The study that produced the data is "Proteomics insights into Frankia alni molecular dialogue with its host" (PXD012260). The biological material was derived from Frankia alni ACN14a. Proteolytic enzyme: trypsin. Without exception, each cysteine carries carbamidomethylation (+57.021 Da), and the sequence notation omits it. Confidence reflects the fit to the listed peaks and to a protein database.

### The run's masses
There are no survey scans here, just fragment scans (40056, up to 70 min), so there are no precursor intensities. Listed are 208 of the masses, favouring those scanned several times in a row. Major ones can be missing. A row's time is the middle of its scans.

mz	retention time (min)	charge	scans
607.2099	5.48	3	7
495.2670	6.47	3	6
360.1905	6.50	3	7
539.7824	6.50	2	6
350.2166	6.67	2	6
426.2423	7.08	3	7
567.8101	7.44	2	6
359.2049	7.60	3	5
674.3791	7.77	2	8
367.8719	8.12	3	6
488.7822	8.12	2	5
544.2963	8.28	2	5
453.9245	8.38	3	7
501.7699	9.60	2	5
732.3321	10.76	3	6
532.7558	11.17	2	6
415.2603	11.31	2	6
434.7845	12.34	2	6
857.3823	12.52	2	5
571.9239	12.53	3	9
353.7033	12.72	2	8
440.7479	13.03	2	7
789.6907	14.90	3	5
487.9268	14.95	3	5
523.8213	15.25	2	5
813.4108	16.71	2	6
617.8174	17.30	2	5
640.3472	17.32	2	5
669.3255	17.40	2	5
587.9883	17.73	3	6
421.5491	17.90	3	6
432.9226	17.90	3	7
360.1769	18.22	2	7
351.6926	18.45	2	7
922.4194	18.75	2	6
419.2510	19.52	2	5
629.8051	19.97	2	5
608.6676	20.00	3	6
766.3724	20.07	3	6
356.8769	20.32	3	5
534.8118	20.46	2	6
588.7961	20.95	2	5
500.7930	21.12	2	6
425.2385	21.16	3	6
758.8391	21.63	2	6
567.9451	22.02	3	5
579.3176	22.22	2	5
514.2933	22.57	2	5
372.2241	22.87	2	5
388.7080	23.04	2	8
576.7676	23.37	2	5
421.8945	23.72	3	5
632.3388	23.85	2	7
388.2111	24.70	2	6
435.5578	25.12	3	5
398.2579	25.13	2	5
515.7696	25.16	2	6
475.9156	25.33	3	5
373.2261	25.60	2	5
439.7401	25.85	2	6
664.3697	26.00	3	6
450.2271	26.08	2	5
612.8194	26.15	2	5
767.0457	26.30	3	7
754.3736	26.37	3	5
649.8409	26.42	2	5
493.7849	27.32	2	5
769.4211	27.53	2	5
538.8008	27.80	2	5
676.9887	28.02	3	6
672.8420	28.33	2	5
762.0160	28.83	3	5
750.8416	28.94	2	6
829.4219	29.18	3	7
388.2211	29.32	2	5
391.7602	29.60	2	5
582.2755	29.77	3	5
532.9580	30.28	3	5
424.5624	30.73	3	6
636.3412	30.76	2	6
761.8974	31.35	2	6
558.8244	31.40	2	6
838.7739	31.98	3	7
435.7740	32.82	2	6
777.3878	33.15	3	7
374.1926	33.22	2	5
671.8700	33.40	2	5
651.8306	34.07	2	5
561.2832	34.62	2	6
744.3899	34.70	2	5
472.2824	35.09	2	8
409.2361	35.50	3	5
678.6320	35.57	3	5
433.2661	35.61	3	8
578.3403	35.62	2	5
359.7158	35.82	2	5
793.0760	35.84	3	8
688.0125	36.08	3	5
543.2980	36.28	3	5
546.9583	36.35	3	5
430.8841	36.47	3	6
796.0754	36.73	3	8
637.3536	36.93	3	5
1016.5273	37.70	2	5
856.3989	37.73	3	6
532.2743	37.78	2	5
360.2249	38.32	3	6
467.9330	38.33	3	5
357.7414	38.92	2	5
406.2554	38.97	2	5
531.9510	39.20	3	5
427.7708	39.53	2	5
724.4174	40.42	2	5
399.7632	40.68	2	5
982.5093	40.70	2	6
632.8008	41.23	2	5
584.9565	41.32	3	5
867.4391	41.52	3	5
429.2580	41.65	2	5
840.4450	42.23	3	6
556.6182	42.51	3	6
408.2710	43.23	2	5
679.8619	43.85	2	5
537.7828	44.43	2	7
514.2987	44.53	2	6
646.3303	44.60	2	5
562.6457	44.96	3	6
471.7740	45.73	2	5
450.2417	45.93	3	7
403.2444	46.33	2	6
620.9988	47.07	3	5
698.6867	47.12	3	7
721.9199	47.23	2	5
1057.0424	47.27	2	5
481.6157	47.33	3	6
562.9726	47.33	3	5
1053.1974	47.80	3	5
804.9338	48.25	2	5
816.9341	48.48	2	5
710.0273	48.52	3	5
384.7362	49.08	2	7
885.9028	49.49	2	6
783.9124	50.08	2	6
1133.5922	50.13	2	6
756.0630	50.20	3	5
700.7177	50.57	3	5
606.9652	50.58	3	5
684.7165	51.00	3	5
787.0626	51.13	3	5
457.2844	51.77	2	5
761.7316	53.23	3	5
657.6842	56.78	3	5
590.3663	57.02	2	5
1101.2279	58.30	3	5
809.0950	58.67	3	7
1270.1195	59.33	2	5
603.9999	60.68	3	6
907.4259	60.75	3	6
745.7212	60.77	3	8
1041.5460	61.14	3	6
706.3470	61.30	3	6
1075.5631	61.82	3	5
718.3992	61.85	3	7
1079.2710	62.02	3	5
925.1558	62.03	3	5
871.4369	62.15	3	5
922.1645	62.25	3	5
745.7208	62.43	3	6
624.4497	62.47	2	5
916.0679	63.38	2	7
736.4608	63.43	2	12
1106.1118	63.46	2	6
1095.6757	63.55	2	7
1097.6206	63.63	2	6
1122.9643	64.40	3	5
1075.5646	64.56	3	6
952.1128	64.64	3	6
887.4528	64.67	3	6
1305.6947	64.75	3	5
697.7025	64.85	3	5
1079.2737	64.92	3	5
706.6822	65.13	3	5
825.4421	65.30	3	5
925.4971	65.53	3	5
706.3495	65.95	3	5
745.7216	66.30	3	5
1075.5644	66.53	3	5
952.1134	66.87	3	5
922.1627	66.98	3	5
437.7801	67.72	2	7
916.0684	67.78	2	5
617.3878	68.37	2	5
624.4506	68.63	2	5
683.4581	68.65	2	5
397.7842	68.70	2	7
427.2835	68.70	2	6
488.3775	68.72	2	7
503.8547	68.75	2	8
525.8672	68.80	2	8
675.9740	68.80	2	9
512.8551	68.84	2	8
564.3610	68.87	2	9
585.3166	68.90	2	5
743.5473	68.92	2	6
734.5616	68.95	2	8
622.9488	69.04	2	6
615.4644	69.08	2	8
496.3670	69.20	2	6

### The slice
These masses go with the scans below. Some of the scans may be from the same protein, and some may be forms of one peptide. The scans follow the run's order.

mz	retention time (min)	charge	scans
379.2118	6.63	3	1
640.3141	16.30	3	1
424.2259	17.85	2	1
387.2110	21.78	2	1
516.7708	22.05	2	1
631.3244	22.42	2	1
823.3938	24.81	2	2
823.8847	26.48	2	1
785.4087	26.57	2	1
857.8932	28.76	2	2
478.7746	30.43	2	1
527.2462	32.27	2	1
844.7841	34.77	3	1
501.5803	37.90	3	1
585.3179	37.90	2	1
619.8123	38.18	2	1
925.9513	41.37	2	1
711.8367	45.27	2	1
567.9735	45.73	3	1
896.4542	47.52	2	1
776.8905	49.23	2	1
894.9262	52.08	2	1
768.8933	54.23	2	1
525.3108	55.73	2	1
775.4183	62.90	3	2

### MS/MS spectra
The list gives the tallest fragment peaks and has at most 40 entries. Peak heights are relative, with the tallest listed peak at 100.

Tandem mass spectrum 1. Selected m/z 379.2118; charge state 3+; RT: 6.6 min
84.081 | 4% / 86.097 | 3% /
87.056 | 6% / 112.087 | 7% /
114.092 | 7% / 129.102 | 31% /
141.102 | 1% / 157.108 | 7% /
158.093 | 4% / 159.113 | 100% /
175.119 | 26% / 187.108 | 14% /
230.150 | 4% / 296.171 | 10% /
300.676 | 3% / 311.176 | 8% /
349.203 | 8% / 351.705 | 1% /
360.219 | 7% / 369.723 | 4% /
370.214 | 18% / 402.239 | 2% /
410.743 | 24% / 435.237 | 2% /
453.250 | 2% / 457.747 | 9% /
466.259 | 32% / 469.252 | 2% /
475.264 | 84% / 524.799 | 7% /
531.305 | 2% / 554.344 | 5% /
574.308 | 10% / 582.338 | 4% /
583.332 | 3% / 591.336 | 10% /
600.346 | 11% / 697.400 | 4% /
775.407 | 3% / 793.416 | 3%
Proposed sequence: SVETKPYRR
Confidence in the match: 0.99
From: DNA topoisomerase 1 (topA, Q0RBI4)
Peak labels:
ion	m/z
y(1)	175.119
y(4)	591.336
y(4) 2+	296.171
y(5) 2+	360.219
y(6) 2+	410.743
y(7) 2+	475.264
y(8) 2+	524.799
b(2)	187.108
y(1)-H2O	157.108
y(1)-NH3	158.093
y(4)-NH3	574.308
y(5)-NH3 2+	351.705
y(7)-H2O 2+	466.259
a(2)	159.113
internal TK	230.150
imm K-NH3	84.081
imm R-NH3	112.087

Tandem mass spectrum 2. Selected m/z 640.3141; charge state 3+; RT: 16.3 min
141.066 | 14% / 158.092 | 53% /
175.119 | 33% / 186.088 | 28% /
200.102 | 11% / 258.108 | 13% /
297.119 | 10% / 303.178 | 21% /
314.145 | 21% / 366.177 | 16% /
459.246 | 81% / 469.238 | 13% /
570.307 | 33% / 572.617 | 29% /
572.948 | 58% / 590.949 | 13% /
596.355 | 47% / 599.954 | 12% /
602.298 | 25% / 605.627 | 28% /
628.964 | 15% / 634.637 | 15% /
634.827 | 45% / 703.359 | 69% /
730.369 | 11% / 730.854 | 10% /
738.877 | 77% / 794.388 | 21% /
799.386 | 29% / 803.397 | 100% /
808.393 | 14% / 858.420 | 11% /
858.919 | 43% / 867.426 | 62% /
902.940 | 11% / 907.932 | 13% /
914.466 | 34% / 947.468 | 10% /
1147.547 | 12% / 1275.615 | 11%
Proposed sequence: NAQEAHEAIRPAGDHFR
Confidence in the match: 0.99
From: DNA topoisomerase 1 (topA, Q0RBI4)
Peak labels:
ion	m/z
y(1)	175.119
y(3)	459.246
y(7)	799.386
y(10) 2+	570.307
y(11) 2+	634.827
y(12) 2+	703.359
y(13) 2+	738.877
y(14) 2+	803.397
y(15) 2+	867.426
y(16) 2+	902.940
y(16) 3+	602.298
b(2)	186.088
b(3)	314.145
b(14) 2+	730.854
y(8)-H2O 2+	469.238
y(13)-NH3 2+	730.369
y(14)-H2O 2+	794.388
y(15)-H2O 2+	858.420
y(15)-NH3 2+	858.919
b(3)-NH3	297.119
a(2)	158.092
parent-NH3 3+	634.637
internal AQ	200.102
internal QE	258.108

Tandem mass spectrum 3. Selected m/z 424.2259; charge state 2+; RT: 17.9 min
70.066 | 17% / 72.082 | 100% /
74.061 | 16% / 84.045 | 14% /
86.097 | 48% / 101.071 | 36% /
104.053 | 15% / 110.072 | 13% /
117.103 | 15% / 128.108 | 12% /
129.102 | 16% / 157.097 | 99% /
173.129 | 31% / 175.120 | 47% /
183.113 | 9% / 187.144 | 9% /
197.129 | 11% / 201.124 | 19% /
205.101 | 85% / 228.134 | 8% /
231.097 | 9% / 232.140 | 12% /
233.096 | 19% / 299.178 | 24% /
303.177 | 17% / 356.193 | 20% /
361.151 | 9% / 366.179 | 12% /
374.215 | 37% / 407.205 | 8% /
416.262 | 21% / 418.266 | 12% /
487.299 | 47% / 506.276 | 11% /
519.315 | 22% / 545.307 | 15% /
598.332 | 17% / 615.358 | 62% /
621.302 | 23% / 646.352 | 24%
Proposed sequence: TMQIAQR
Confidence in the match: 0.99
From: DNA topoisomerase 1 (topA, Q0RBI4)
Peak labels:
ion	m/z
y(1)	175.120
y(2)	303.177
y(3)	374.215
y(4)	487.299
y(5)	615.358
b(2)	233.096
b(3)	361.151
y(5)-NH3	598.332
a(1)	74.061
a(2)	205.101
imm Q-NH3	84.045
imm L/I	86.097
imm Q	101.071
imm M	104.053

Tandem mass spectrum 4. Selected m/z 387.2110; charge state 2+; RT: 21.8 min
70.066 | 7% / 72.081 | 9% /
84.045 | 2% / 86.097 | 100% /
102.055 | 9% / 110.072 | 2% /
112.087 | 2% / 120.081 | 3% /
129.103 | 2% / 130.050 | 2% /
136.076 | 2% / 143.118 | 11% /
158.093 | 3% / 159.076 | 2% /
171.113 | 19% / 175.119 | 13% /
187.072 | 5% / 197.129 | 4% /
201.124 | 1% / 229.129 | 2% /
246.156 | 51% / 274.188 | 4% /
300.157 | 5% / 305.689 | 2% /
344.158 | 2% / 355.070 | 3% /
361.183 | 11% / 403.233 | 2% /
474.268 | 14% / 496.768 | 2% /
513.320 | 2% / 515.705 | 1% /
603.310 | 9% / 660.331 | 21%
Proposed sequence: LGEIDAR
Confidence in the match: 0.99
From: DNA topoisomerase 1 (topA, Q0RBI4)
Peak labels:
ion	m/z
y(1)	175.119
y(2)	246.156
y(3)	361.183
y(4)	474.268
y(5)	603.310
y(6)	660.331
b(2)	171.113
b(3)	300.157
y(1)-NH3	158.093
y(2)-NH3	229.129
y(3)-NH3	344.158
a(2)	143.118
internal GE-CO	159.076
internal GE	187.072
imm E-H2O	84.045
imm L/I	86.097
imm E	102.055
imm R-NH3	112.087

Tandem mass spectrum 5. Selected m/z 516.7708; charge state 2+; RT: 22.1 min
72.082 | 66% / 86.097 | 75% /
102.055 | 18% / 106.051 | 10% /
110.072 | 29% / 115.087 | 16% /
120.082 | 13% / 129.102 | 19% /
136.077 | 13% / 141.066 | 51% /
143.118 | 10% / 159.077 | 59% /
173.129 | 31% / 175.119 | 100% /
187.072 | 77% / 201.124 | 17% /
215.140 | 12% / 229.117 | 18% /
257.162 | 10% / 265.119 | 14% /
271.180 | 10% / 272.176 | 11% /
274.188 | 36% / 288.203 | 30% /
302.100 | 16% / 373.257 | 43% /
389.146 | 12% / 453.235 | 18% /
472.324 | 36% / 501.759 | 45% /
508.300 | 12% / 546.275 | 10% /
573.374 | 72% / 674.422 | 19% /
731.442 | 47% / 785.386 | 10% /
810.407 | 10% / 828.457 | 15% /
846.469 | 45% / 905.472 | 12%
Proposed sequence: ADDGTTVVVR
Confidence in the match: 0.99
From: DNA topoisomerase 1 (topA, Q0RBI4)
Peak labels:
ion	m/z
y(1)	175.119
y(2)	274.188
y(3)	373.257
y(4)	472.324
y(5)	573.374
y(6)	674.422
y(7)	731.442
y(8)	846.469
b(2)	187.072
b(3)	302.100
y(2)-NH3	257.162
y(8)-H2O	828.457
a(2)	159.077
internal TV-CO	173.129
internal TV	201.124
imm V	72.082

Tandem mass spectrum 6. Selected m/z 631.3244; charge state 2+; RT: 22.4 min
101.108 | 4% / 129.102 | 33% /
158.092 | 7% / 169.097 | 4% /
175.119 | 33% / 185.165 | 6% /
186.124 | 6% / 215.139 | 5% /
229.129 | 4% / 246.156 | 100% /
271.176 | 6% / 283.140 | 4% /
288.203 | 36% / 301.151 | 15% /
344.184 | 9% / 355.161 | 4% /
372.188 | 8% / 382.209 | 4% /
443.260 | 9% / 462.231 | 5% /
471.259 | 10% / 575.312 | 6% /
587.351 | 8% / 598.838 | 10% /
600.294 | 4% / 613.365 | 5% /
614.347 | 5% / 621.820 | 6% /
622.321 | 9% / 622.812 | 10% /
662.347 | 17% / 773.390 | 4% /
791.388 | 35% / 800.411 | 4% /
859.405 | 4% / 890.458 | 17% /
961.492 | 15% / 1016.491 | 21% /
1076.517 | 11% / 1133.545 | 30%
Proposed sequence: KGDAVESITDAR
Confidence in the match: 0.99
From: DNA topoisomerase 1 (topA, Q0RBI4)
Peak labels:
ion	m/z
y(1)	175.119
y(2)	246.156
y(4)	462.231
y(5)	575.312
y(6)	662.347
y(7)	791.388
y(8)	890.458
y(9)	961.492
y(10)	1076.517
y(11)	1133.545
b(2)	186.124
b(3)	301.151
b(4)	372.188
b(5)	471.259
b(6)	600.294
b(8)	800.411
b(10)	1016.491
y(1)-NH3	158.092
y(2)-NH3	229.129
b(2)-NH3	169.097
b(3)-H2O	283.140
b(4)-NH3	355.161
a(1)	101.108
a(5)	443.260
parent-H2O 2+	622.321
parent-NH3 2+	622.812
internal IT	215.139

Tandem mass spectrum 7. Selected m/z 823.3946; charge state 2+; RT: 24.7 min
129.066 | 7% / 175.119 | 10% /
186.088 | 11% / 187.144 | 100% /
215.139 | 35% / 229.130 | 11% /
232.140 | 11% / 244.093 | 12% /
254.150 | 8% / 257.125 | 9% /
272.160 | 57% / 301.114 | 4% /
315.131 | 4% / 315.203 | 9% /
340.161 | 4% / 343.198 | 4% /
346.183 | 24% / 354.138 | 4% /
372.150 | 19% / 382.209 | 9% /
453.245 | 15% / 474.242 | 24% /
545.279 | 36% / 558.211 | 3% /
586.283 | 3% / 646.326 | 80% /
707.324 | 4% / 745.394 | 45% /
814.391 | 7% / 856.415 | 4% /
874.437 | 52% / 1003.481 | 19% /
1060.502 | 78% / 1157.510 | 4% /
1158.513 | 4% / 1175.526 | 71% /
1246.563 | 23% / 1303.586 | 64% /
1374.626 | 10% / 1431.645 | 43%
Proposed sequence: TLGAGADGEEVTAQNGR
Confidence in the match: 0.99
From: DNA topoisomerase 1 (topA, Q0RBI4)
Peak labels:
ion	m/z
y(1)	175.119
y(2)	232.140
y(3)	346.183
y(4)	474.242
y(5)	545.279
y(6)	646.326
y(7)	745.394
y(8)	874.437
y(9)	1003.481
y(10)	1060.502
y(11)	1175.526
y(12)	1246.563
y(13)	1303.586
y(14)	1374.626
y(15)	1431.645
b(2)	215.139
b(3)	272.160
b(4)	343.198
b(7)	586.283
y(11)-H2O	1157.510
y(15)-H2O 2+	707.324
b(3)-H2O	254.150
b(5)-H2O	382.209
b(6)-H2O	453.245
a(2)	187.144
a(4)	315.203
parent-H2O 2+	814.391
internal GA	129.066
internal GAG	186.088
internal GAD	244.093
internal GAGA	257.125
internal GADG	301.114
internal AGAD	315.131
y(11)-H2O M+1	1158.513

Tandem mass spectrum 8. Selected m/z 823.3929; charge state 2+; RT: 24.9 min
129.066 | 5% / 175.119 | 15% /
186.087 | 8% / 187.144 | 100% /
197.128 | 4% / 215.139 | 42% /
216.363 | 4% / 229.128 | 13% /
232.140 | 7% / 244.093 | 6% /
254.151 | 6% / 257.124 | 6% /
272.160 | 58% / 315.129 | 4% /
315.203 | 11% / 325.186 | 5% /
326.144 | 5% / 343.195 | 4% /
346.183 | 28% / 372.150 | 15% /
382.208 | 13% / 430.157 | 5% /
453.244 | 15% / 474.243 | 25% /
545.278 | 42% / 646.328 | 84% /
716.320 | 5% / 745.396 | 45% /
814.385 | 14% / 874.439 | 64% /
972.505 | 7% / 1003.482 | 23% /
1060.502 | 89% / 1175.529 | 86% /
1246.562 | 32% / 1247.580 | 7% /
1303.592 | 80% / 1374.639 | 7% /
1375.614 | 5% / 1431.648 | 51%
Same precursor as scan 7 and at about the same time. The peaks in common include scan 7's y(7), y(8), y(9), y(10), y(11), y(12), y(13) and y(15).
Proposed sequence: TLGAGADGEEVTAQNGR
Confidence in the match: 0.99
From: DNA topoisomerase 1 (topA, Q0RBI4)
Peak labels:
ion	m/z
y(1)	175.119
y(2)	232.140
y(3)	346.183
y(4)	474.243
y(5)	545.278
y(6)	646.328
y(7)	745.396
y(8)	874.439
y(9)	1003.482
y(10)	1060.502
y(11)	1175.529
y(12)	1246.562
y(13)	1303.592
y(15)	1431.648
b(2)	215.139
b(3)	272.160
b(4)	343.195
b(2)-H2O	197.128
b(3)-H2O	254.151
b(4)-H2O	325.186
b(5)-H2O	382.208
b(6)-H2O	453.244
a(2)	187.144
a(4)	315.203
parent-H2O 2+	814.385
internal GA	129.066
internal GAG	186.087
internal GAD	244.093
internal GAGA	257.124
internal AGAD	315.129

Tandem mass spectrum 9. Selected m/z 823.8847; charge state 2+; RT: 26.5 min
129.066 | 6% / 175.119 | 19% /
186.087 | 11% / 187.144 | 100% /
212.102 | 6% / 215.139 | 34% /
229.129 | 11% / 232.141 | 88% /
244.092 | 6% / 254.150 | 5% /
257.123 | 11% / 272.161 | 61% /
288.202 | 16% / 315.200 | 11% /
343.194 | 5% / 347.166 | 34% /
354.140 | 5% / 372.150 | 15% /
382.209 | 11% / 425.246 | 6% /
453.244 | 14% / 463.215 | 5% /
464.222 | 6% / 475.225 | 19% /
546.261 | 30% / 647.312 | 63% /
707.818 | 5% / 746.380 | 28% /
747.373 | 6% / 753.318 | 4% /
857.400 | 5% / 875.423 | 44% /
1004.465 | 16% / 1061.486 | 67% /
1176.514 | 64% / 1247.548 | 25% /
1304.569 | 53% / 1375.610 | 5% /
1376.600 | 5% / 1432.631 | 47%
Against scan 7, the neutral mass is about 0.98 Da heavier. Recurring here: scan 7's b(2), b(3), b(4), y(1) and y(2). Moved by the same mass: that scan's y(3) to 347.166, y(4) to 475.225, y(5) to 546.261, y(6) to 647.312, y(7) to 746.380.
Proposed sequence: TLGAGADGEEVTAQN[+0.9840]GR
Confidence in the match: 0.99
From: DNA topoisomerase 1 (topA, Q0RBI4)
Peak labels:
ion	m/z
y(1)	175.119
y(2)	232.141
y(3)	347.166
y(4)	475.225
y(5)	546.261
y(6)	647.312
y(7)	746.380
y(8)	875.423
y(9)	1004.465
y(10)	1061.486
y(11)	1176.514
y(12)	1247.548
y(13)	1304.569
y(14)	1375.610
y(15)	1432.631
b(2)	215.139
b(3)	272.161
b(4)	343.194
y(15)-H2O 2+	707.818
b(3)-H2O	254.150
b(5)-H2O	382.209
b(6)-H2O	453.244
a(2)	187.144
a(4)	315.200
internal GA	129.066
internal GAG	186.087
internal QN[+0.9840]	244.092
internal GAGA	257.123
internal AQN[+0.9840]G	372.150

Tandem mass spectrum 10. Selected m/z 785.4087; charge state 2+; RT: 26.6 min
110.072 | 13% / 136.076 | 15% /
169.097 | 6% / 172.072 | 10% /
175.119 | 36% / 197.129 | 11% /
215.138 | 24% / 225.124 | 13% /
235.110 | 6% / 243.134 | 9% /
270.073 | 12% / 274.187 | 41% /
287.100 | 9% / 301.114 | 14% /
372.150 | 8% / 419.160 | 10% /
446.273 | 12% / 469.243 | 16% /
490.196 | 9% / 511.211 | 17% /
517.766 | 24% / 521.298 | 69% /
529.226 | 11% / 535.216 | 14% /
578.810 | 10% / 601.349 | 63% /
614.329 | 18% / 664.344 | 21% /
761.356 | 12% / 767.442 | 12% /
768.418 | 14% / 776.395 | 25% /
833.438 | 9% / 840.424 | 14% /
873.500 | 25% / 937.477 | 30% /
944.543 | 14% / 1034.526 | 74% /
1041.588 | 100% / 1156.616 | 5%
Proposed sequence: ELGNDPASGKPMVVR
Confidence in the match: 0.99
From: DNA topoisomerase 1 (topA, Q0RBI4)
Peak labels:
ion	m/z
y(1)	175.119
y(2)	274.187
y(5)	601.349
y(8)	873.500
y(9)	944.543
y(10)	1041.588
y(10) 2+	521.298
y(11)	1156.616
y(11) 2+	578.810
y(13) 2+	664.344
b(2)	243.134
b(5)	529.226
b(2)-H2O	225.124
b(5)-H2O	511.211
a(2)	215.138
parent-H2O 2+	776.395
internal PA	169.097
internal GN	172.072
internal GND	287.100
Likely co-fragmented peptide: YADNAPPPEPQDVR [z=2] - b(2) 235.110, b(5) 535.216, y(5) 614.329, y(7) 840.424, y(8) 937.477, y(9) 1034.526

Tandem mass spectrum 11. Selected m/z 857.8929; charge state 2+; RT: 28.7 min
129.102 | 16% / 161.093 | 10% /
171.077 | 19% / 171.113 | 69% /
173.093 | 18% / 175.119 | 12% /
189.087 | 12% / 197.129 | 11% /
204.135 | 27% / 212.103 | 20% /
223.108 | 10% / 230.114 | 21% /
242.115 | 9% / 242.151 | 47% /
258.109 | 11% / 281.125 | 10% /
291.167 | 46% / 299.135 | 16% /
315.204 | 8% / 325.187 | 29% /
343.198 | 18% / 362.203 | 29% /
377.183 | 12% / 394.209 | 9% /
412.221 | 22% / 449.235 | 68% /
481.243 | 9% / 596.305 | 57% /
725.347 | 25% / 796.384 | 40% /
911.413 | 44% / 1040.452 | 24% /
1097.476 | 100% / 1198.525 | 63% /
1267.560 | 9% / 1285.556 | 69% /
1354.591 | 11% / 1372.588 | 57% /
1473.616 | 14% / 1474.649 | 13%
Proposed sequence: LGATSSTGEDAEFSASGK
Confidence in the match: 0.99
From: DNA topoisomerase 1 (topA, Q0RBI4)
Peak labels:
ion	m/z
y(2)	204.135
y(3)	291.167
y(4)	362.203
y(5)	449.235
y(6)	596.305
y(7)	725.347
y(8)	796.384
y(9)	911.413
y(10)	1040.452
y(11)	1097.476
y(12)	1198.525
y(13)	1285.556
y(14)	1372.588
b(2)	171.113
b(3)	242.151
b(4)	343.198
y(1)-H2O	129.102
b(4)-H2O	325.187
b(5)-H2O	412.221
a(4)	315.204
internal TS-CO	161.093
internal TS-H2O	171.077
internal AT	173.093
internal TS	189.087
internal GAT-H2O	212.103
internal GAT	230.114

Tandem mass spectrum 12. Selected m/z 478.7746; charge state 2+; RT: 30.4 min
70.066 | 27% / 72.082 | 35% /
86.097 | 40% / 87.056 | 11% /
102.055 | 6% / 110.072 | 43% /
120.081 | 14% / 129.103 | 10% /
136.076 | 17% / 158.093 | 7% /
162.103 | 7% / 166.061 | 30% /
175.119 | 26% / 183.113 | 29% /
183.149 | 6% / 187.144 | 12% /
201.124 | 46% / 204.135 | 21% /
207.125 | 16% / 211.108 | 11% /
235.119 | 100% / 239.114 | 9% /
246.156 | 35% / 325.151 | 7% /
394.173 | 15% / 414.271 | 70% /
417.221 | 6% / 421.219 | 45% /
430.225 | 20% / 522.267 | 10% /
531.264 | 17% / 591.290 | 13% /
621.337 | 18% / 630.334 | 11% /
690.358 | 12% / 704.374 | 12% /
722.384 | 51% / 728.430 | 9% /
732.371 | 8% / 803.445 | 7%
Proposed sequence: EVNSIPLGK
Confidence in the match: 0.90
From: DNA topoisomerase 1 (topA, Q0RBI4)
Peak labels:
ion	m/z
y(2)	204.135
y(4)	414.271
y(7)	728.430
y(1)-H2O	129.103
b(2)-H2O	211.108
b(3)-H2O	325.151
a(1)	102.055
a(2)	201.124
imm P	70.066
imm V	72.082
imm L/I	86.097
imm N	87.056
Likely co-fragmented peptide: YGRVDVLVNNAGR [z=3] - y(1) 175.119, y(4) 417.221, y(5) 531.264, b(5) 591.290, y(6) 630.334, b(6) 690.358, b(7) 803.445

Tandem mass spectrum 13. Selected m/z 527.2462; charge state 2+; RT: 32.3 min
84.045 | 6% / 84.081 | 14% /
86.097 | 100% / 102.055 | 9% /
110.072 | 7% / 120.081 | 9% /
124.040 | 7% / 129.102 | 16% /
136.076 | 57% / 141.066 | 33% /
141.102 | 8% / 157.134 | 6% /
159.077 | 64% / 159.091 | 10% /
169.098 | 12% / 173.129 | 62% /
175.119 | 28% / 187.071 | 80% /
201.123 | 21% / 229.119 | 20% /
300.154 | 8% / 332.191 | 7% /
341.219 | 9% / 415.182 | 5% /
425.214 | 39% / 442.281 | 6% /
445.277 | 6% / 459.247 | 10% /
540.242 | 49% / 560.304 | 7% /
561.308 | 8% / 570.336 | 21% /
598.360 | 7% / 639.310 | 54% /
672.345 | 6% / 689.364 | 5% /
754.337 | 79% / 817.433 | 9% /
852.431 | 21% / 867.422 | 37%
Proposed sequence: GELDVDSYR
Confidence in the match: 0.99
From: DNA topoisomerase 1 (topA, Q0RBI4)
Peak labels:
ion	m/z
y(1)	175.119
y(3)	425.214
y(4)	540.242
y(5)	639.310
y(6)	754.337
y(7)	867.422
b(2)	187.071
b(3)	300.154
b(4)	415.182
a(2)	159.077
internal LD-CO	201.123
internal LD	229.119
imm E-H2O	84.045
imm L/I	86.097
imm E	102.055
imm Y	136.076

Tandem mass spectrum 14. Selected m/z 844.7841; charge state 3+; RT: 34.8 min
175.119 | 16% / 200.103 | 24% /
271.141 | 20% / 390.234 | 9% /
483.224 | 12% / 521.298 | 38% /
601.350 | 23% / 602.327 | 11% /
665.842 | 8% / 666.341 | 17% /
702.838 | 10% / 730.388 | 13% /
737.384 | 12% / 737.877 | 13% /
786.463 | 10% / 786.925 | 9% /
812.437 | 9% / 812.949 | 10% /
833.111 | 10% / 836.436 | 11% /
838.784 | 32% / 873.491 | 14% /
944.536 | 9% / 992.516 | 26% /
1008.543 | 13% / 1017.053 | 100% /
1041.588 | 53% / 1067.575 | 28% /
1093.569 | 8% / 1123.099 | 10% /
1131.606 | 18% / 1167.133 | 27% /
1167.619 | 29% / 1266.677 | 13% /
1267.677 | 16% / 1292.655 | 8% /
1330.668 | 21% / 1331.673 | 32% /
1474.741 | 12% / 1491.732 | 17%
Relative to scan 10, this peptide measures about 962.53 Da heavier. Shared peaks include that scan's y(1), y(5), y(8), y(9), y(10) and y(10) 2+.
Proposed sequence: QAAQTPPLRELGNDPASGKPMVVR
Confidence in the match: 0.90
From: DNA topoisomerase 1 (topA, Q0RBI4)
Peak labels:
ion	m/z
y(1)	175.119
y(5)	601.350
y(7)	786.463
y(8)	873.491
y(9)	944.536
y(10)	1041.588
y(10) 2+	521.298
y(19) 2+	1017.053
y(20) 2+	1067.575
y(21) 2+	1131.606
y(22) 2+	1167.133
b(2)	200.103
b(3)	271.141
y(19)-NH3 2+	1008.543
y(21)-NH3 2+	1123.099
b(5)-NH3	483.224
b(14)-NH3	1474.741
b(14)-H2O 2+	737.384
parent-H2O 3+	838.784
parent 2+	1266.677

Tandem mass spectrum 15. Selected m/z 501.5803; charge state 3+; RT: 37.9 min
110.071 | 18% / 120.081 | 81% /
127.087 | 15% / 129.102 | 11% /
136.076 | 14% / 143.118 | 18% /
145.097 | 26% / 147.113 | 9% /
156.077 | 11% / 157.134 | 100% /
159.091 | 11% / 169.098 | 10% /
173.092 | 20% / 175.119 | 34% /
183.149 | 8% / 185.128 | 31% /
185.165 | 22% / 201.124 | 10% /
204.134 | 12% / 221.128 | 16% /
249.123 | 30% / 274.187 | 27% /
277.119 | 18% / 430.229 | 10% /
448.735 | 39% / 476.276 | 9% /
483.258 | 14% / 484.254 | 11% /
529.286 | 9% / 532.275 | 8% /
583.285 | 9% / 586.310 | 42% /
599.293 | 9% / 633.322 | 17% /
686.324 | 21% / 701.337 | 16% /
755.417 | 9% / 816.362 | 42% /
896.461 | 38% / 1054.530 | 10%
Proposed sequence: ATFESAPLSHWEK
Confidence in the match: 0.99
From: Fatty acid-CoA racemase (FRAAL3537, Q0RJY0)
Peak labels:
ion	m/z
y(1)	147.113
y(4)	599.293
y(5)	686.324
y(7)	896.461
y(7) 2+	448.735
y(8) 2+	484.254
y(9)	1054.530
b(2)	173.092
y(1)-H2O	129.102
y(10)-H2O 2+	583.285
a(2)	145.097
imm H	110.071
imm F	120.081
imm W	159.091
Likely co-fragmented peptide: ALDDGPWAR [z=2] - y(1) 175.119, b(2) 185.128, y(4) 529.286, y(5) 586.310, y(6) 701.337, y(7) 816.362

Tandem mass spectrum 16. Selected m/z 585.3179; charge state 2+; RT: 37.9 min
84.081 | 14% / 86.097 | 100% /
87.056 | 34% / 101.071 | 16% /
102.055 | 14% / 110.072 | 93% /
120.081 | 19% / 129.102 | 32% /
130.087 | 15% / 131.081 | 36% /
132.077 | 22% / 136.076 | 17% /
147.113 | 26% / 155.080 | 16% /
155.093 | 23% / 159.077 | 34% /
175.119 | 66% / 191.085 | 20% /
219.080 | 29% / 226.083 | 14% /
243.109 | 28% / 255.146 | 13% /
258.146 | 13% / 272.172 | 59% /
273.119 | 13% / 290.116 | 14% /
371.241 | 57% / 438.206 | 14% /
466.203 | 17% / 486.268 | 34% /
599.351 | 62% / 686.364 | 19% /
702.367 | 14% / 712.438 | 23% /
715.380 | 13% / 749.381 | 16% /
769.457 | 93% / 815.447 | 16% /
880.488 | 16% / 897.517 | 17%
Proposed sequence: SANQGLLDVPR
Confidence in the match: 0.99
From: CobQ/CobB/MinD/ParA nucleotide binding domain-containing protein (FRAAL1312, Q0RR49)
Peak labels:
ion	m/z
y(1)	175.119
y(2)	272.172
y(3)	371.241
y(4)	486.268
y(5)	599.351
y(6)	712.438
y(7)	769.457
y(8)	897.517
b(2)	159.077
b(3)	273.119
y(2)-NH3	255.146
y(8)-NH3	880.488
a(2)	131.081
internal NQ	243.109
imm L/I	86.097
imm N	87.056
imm Q	101.071

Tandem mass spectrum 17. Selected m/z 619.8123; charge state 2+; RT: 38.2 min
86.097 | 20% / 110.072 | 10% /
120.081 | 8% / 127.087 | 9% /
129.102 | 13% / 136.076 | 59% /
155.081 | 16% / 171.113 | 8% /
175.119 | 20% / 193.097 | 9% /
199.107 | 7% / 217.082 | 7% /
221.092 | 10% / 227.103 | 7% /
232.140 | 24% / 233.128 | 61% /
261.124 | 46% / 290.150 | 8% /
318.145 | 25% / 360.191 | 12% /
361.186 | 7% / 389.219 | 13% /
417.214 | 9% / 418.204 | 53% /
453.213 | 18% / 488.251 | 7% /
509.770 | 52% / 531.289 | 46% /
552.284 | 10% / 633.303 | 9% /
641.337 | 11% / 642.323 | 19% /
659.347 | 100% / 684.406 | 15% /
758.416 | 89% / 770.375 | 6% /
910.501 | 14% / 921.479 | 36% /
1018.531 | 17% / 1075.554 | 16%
Proposed sequence: YGPYVQLGEGR
Confidence in the match: 0.99
From: DNA topoisomerase 1 (topA, Q0RBI4)
Peak labels:
ion	m/z
y(1)	175.119
y(2)	232.140
y(3)	361.186
y(4)	418.204
y(5)	531.289
y(6)	659.347
y(7)	758.416
y(8)	921.479
y(9)	1018.531
y(9) 2+	509.770
y(10)	1075.554
b(2)	221.092
b(3)	318.145
y(6)-H2O	641.337
y(6)-NH3	642.323
a(2)	193.097
a(3)	290.150
internal GP-CO	127.087
internal GP	155.081
internal LG	171.113
internal PY-CO	233.128
internal PY	261.124
internal PYV	360.191
internal GPYV	417.214
internal PYVQ	488.251
imm L/I	86.097
imm Y	136.076

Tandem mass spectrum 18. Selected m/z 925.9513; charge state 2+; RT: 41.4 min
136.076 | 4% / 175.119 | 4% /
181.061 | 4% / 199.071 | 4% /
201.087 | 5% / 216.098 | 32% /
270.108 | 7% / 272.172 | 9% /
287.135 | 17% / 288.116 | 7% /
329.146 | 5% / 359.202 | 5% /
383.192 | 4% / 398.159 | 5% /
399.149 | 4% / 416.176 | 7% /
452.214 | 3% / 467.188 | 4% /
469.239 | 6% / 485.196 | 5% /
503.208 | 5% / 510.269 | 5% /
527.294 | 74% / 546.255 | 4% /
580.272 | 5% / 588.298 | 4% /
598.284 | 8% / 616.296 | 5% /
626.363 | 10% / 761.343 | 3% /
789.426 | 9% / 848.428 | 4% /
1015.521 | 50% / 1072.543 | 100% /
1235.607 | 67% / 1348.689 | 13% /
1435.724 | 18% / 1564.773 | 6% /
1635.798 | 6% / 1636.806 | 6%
Proposed sequence: SQAESLYGPEYVPASPR
Confidence in the match: 0.99
From: DNA topoisomerase 1 (topA, Q0RBI4)
Peak labels:
ion	m/z
y(1)	175.119
y(2)	272.172
y(3)	359.202
y(5)	527.294
y(6)	626.363
y(7)	789.426
y(9)	1015.521
y(10)	1072.543
y(11)	1235.607
y(12)	1348.689
y(13)	1435.724
y(14)	1564.773
y(15)	1635.798
b(2)	216.098
b(3)	287.135
b(4)	416.176
b(5)	503.208
b(6)	616.296
y(5)-NH3	510.269
b(2)-NH3	199.071
b(3)-NH3	270.108
b(4)-NH3	399.149
b(5)-H2O	485.196
b(6)-H2O	598.284
b(7)-H2O	761.343
a(6)	588.298
internal AE	201.087
internal QAE	329.146
imm Y	136.076
y(15) M+1	1636.806

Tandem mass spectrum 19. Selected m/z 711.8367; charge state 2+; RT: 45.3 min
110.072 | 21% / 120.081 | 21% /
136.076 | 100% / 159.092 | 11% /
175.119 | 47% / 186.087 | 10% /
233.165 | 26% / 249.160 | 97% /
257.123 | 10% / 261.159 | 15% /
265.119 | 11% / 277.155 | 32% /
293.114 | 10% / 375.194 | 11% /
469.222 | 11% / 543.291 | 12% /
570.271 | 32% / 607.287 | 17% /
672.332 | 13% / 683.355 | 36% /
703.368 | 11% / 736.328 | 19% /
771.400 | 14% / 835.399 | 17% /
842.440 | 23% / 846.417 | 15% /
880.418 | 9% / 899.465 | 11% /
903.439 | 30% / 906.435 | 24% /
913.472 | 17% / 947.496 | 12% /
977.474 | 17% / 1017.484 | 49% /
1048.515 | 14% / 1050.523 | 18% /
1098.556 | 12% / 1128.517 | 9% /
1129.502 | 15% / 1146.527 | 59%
Proposed sequence: LYENGYITYMR
Confidence in the match: 0.99
From: DNA topoisomerase 1 (topA, Q0RBI4)
Peak labels:
ion	m/z
y(1)	175.119
y(3)	469.222
y(4)	570.271
y(5)	683.355
y(6)	846.417
y(7)	903.439
y(8)	1017.484
y(9)	1146.527
b(2)	277.155
y(9)-H2O	1128.517
y(9)-NH3	1129.502
b(7)-H2O	835.399
a(2)	249.160
internal TY	265.119
internal YE	293.114
imm Y	136.076
Likely co-fragmented peptide: LFNAAAVEGIM[+15.9949]DR [z=2] - b(2) 261.159, y(5) 607.287, y(6) 736.328, y(8) 906.435, y(9) 977.474, y(10) 1048.515

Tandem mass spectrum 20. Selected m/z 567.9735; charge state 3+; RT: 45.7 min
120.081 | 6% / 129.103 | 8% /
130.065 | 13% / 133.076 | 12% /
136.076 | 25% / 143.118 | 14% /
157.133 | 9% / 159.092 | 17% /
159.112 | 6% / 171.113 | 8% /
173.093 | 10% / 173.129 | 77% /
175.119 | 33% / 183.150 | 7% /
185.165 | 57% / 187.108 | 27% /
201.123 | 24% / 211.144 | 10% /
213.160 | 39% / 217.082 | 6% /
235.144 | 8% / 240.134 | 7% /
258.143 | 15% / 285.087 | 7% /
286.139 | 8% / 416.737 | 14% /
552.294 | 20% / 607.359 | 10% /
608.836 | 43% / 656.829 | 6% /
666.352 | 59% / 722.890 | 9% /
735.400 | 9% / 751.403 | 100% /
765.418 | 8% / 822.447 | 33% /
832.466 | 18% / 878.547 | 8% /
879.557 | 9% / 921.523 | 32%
Proposed sequence: SLGLDIGSESGREILR
Confidence in the match: 0.90
From: Fatty acid-CoA racemase (FRAAL3537, Q0RJY0)
Peak labels:
ion	m/z
y(1)	175.119
y(10) 2+	552.294
y(11) 2+	608.836
y(12) 2+	666.352
y(13) 2+	722.890
y(14) 2+	751.403
b(2)	201.123
b(3)	258.143
b(3)-H2O	240.134
a(2)	173.129
internal LG-CO	143.118
internal LG	171.113
internal SE	217.082
internal GLD	286.139

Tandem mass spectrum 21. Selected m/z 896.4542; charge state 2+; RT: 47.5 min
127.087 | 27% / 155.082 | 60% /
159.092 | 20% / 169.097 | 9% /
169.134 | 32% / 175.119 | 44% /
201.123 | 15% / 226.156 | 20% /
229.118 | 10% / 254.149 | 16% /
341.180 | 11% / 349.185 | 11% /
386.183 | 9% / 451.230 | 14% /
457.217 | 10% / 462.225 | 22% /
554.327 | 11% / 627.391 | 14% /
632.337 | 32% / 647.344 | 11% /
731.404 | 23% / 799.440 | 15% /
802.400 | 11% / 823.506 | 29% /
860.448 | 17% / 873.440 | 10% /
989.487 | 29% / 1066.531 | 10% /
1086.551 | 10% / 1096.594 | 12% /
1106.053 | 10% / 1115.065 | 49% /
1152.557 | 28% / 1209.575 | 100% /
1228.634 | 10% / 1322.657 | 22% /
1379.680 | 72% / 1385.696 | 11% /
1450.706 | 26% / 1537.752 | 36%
Proposed sequence: no reliable match
Part of the spectrum fits: GPVSAGLGYEEVGIATDR [z=2] - b(2) 155.082, y(1) 175.119, b(3) 254.149, b(4) 341.180, y(6) 632.337, y(7) 731.404, y(8) 860.448, y(9) 989.487, y(10) 1152.557, y(11) 1209.575, y(12) 1322.657, y(13) 1379.680, y(15) 1537.752

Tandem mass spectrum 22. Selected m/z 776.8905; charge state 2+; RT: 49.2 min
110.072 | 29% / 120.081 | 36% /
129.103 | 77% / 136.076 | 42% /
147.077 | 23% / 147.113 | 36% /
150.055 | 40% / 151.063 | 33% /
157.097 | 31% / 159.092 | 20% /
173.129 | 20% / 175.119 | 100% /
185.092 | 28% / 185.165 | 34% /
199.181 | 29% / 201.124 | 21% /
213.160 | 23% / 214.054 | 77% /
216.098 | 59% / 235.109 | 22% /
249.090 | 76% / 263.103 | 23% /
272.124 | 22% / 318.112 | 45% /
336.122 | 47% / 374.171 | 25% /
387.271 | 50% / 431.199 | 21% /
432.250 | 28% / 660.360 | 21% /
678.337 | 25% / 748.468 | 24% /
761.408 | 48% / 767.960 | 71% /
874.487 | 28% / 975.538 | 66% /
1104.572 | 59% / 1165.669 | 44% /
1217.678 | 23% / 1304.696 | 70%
Proposed sequence: TM[+15.9949]SLETLTLDDAVK
Confidence in the match: 0.99
From: DNA topoisomerase 1 (topA, Q0RBI4)
Peak labels:
ion	m/z
y(1)	147.113
y(4)	432.250
y(6)	660.360
y(7)	761.408
y(8)	874.487
y(9)	975.538
y(10)	1104.572
y(11)	1217.678
y(12)	1304.696
b(2)	249.090
b(3)	336.122
y(1)-H2O	129.103
b(2)-CH4SO	185.092
b(3)-CH4SO	272.124
b(3)-H2O	318.112
b(4)-H2O	431.199

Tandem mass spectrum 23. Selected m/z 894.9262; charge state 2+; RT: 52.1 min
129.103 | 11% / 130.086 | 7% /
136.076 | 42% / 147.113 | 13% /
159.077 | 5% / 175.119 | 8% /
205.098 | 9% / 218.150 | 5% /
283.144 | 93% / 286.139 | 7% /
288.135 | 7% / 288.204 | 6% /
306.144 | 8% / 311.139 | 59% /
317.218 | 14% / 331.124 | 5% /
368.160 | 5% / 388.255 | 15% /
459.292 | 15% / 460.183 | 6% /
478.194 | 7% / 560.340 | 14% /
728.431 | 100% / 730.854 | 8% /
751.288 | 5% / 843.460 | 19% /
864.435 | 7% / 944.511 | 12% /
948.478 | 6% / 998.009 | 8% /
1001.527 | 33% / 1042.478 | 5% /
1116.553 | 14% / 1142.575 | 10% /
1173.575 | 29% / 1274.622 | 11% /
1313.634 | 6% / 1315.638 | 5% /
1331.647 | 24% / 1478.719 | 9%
Proposed sequence: FYFGTGDGTDPATAAGLK
Confidence in the match: 0.99
From: DNA topoisomerase 1 (topA, Q0RBI4)
Peak labels:
ion	m/z
y(1)	147.113
y(3)	317.218
y(4)	388.255
y(5)	459.292
y(6)	560.340
y(8)	728.431
y(9)	843.460
y(10)	944.511
y(11)	1001.527
y(12)	1116.553
y(13)	1173.575
y(14)	1274.622
y(15)	1331.647
y(16)	1478.719
b(2)	311.139
y(1)-H2O	129.103
y(1)-NH3	130.086
y(15)-H2O	1313.634
y(16)-H2O 2+	730.854
a(2)	283.144
internal GT	159.077
internal FG	205.098
internal FGT-H2O	288.135
internal FGT	306.144
internal GTGD	331.124
internal YFG	368.160
imm Y	136.076

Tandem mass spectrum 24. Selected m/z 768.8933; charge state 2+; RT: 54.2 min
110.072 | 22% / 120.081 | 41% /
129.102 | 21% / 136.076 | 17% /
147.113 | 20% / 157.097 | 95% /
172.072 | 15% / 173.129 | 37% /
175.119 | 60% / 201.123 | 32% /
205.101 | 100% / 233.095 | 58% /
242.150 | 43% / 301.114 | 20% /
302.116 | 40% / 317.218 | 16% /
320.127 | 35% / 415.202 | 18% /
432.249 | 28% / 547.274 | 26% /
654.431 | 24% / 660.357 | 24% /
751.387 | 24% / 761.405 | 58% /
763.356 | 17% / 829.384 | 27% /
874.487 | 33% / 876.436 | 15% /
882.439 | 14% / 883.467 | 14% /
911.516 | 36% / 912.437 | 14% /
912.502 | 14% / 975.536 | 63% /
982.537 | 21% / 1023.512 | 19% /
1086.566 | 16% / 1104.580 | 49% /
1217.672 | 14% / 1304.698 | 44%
Against scan 22, this peptide measures about 15.99 Da lighter. Recurring here: scan 22's y(4), y(6), y(7), y(8), y(9), y(10), y(11) and y(12). Moved by the same mass: scan 22's b(2) to 233.095, b(3) to 320.127.
Proposed sequence: TMSLETLTLDDAVK
Confidence in the match: 0.99
From: DNA topoisomerase 1 (topA, Q0RBI4)
Peak labels:
ion	m/z
y(1)	147.113
y(3)	317.218
y(4)	432.249
y(5)	547.274
y(6)	660.357
y(7)	761.405
y(8)	874.487
y(9)	975.536
y(10)	1104.580
y(11)	1217.672
y(12)	1304.698
b(2)	233.095
b(3)	320.127
y(1)-H2O	129.102
y(10)-H2O	1086.566
b(3)-H2O	302.116
b(4)-H2O	415.202
a(2)	205.101
internal SL-CO	173.129
internal SL	201.123

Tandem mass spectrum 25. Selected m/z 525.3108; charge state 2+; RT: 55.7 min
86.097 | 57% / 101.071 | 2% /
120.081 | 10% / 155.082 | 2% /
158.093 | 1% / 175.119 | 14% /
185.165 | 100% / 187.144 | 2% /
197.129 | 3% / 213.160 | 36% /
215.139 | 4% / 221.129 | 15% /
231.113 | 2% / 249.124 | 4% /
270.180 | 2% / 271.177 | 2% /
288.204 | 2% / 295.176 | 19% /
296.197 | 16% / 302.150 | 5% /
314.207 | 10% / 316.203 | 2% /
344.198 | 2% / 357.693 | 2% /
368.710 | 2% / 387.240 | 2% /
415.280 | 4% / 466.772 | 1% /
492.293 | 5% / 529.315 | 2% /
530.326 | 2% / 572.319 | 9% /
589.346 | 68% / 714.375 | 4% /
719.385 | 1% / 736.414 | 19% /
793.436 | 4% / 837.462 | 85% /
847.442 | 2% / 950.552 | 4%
Proposed sequence: VITFPGFLR
Confidence in the match: 0.99
From: DNA topoisomerase 1 (topA, Q0RBI4)
Peak labels:
ion	m/z
y(1)	175.119
y(2)	288.204
y(4)	492.293
y(5)	589.346
y(5) 2+	295.176
y(6)	736.414
y(6) 2+	368.710
y(7)	837.462
y(8)	950.552
b(2)	213.160
b(3)	314.207
y(1)-NH3	158.093
y(2)-NH3	271.177
y(5)-NH3	572.319
y(6)-NH3	719.385
y(8)-H2O 2+	466.772
b(3)-H2O	296.197
a(2)	185.165
internal PG	155.082
internal IT-CO	187.144
internal IT-H2O	197.129
internal IT	215.139
internal TF-CO	221.129
internal TF-H2O	231.113
internal TF	249.124
internal FPG	302.150
imm L/I	86.097
imm F	120.081

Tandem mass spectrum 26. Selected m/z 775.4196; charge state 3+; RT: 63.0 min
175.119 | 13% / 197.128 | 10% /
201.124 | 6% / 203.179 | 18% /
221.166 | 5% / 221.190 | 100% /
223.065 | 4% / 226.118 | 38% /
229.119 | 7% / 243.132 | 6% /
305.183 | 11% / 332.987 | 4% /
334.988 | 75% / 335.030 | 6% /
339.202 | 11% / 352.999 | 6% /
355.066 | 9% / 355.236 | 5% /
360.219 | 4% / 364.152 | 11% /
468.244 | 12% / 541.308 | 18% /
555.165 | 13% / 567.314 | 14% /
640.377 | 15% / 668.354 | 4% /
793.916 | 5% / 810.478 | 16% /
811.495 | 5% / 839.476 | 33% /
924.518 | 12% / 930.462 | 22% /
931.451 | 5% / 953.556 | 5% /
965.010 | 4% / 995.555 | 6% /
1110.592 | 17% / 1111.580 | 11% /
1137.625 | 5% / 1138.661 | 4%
Proposed sequence: unidentified

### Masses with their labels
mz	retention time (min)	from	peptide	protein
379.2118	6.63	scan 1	SVETKPYRR	topA
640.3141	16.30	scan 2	NAQEAHEAIRPAGDHFR	topA
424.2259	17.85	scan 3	TMQIAQR	topA
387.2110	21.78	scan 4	LGEIDAR	topA
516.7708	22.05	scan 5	ADDGTTVVVR	topA
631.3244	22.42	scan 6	KGDAVESITDAR	topA
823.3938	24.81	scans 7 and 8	TLGAGADGEEVTAQNGR	topA
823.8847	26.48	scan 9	TLGAGADGEEVTAQN[+0.9840]GR	topA
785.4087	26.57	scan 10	ELGNDPASGKPMVVR	topA
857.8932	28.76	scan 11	LGATSSTGEDAEFSASGK	topA
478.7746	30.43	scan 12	EVNSIPLGK	topA
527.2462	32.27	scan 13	GELDVDSYR	topA
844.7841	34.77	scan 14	QAAQTPPLRELGNDPASGKPMVVR	topA
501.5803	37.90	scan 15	ATFESAPLSHWEK	Fatty acid-CoA racemase (Q0RJY0)
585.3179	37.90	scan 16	SANQGLLDVPR	CobQ/CobB/MinD/ParA nucleotide binding domain-containing protein (Q0RR49)
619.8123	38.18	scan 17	YGPYVQLGEGR	topA
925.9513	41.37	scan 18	SQAESLYGPEYVPASPR	topA
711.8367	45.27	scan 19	LYENGYITYMR	topA
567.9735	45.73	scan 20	SLGLDIGSESGREILR	Fatty acid-CoA racemase (Q0RJY0)
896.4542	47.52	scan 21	unknown	-
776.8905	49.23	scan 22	TM[+15.9949]SLETLTLDDAVK	topA
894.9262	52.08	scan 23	FYFGTGDGTDPATAAGLK	topA
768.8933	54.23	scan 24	TMSLETLTLDDAVK	topA
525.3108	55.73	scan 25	VITFPGFLR	topA
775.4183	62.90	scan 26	unknown	-

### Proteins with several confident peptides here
- Scans 1, 2, 3, 4, 5, 6, 7, 8, 9, 10, 11, 12, 13, 14, 17, 18, 19, 22, 23, 24 and 25: 18 peptides of DNA topoisomerase 1 (topA, Q0RBI4). These scans cover residues 335-343, 369-386, 402-418, 426-442, 449-457, 483-509, 646-663, 670-695, 699-709, 775-788, 795-811, 853-876 and 895-906 of its 1036 residues.
- Scans 15 and 20: 2 peptides of Fatty acid-CoA racemase (FRAAL3537, Q0RJY0). These scans cover residues 87-102 and 314-326 of its 417 residues.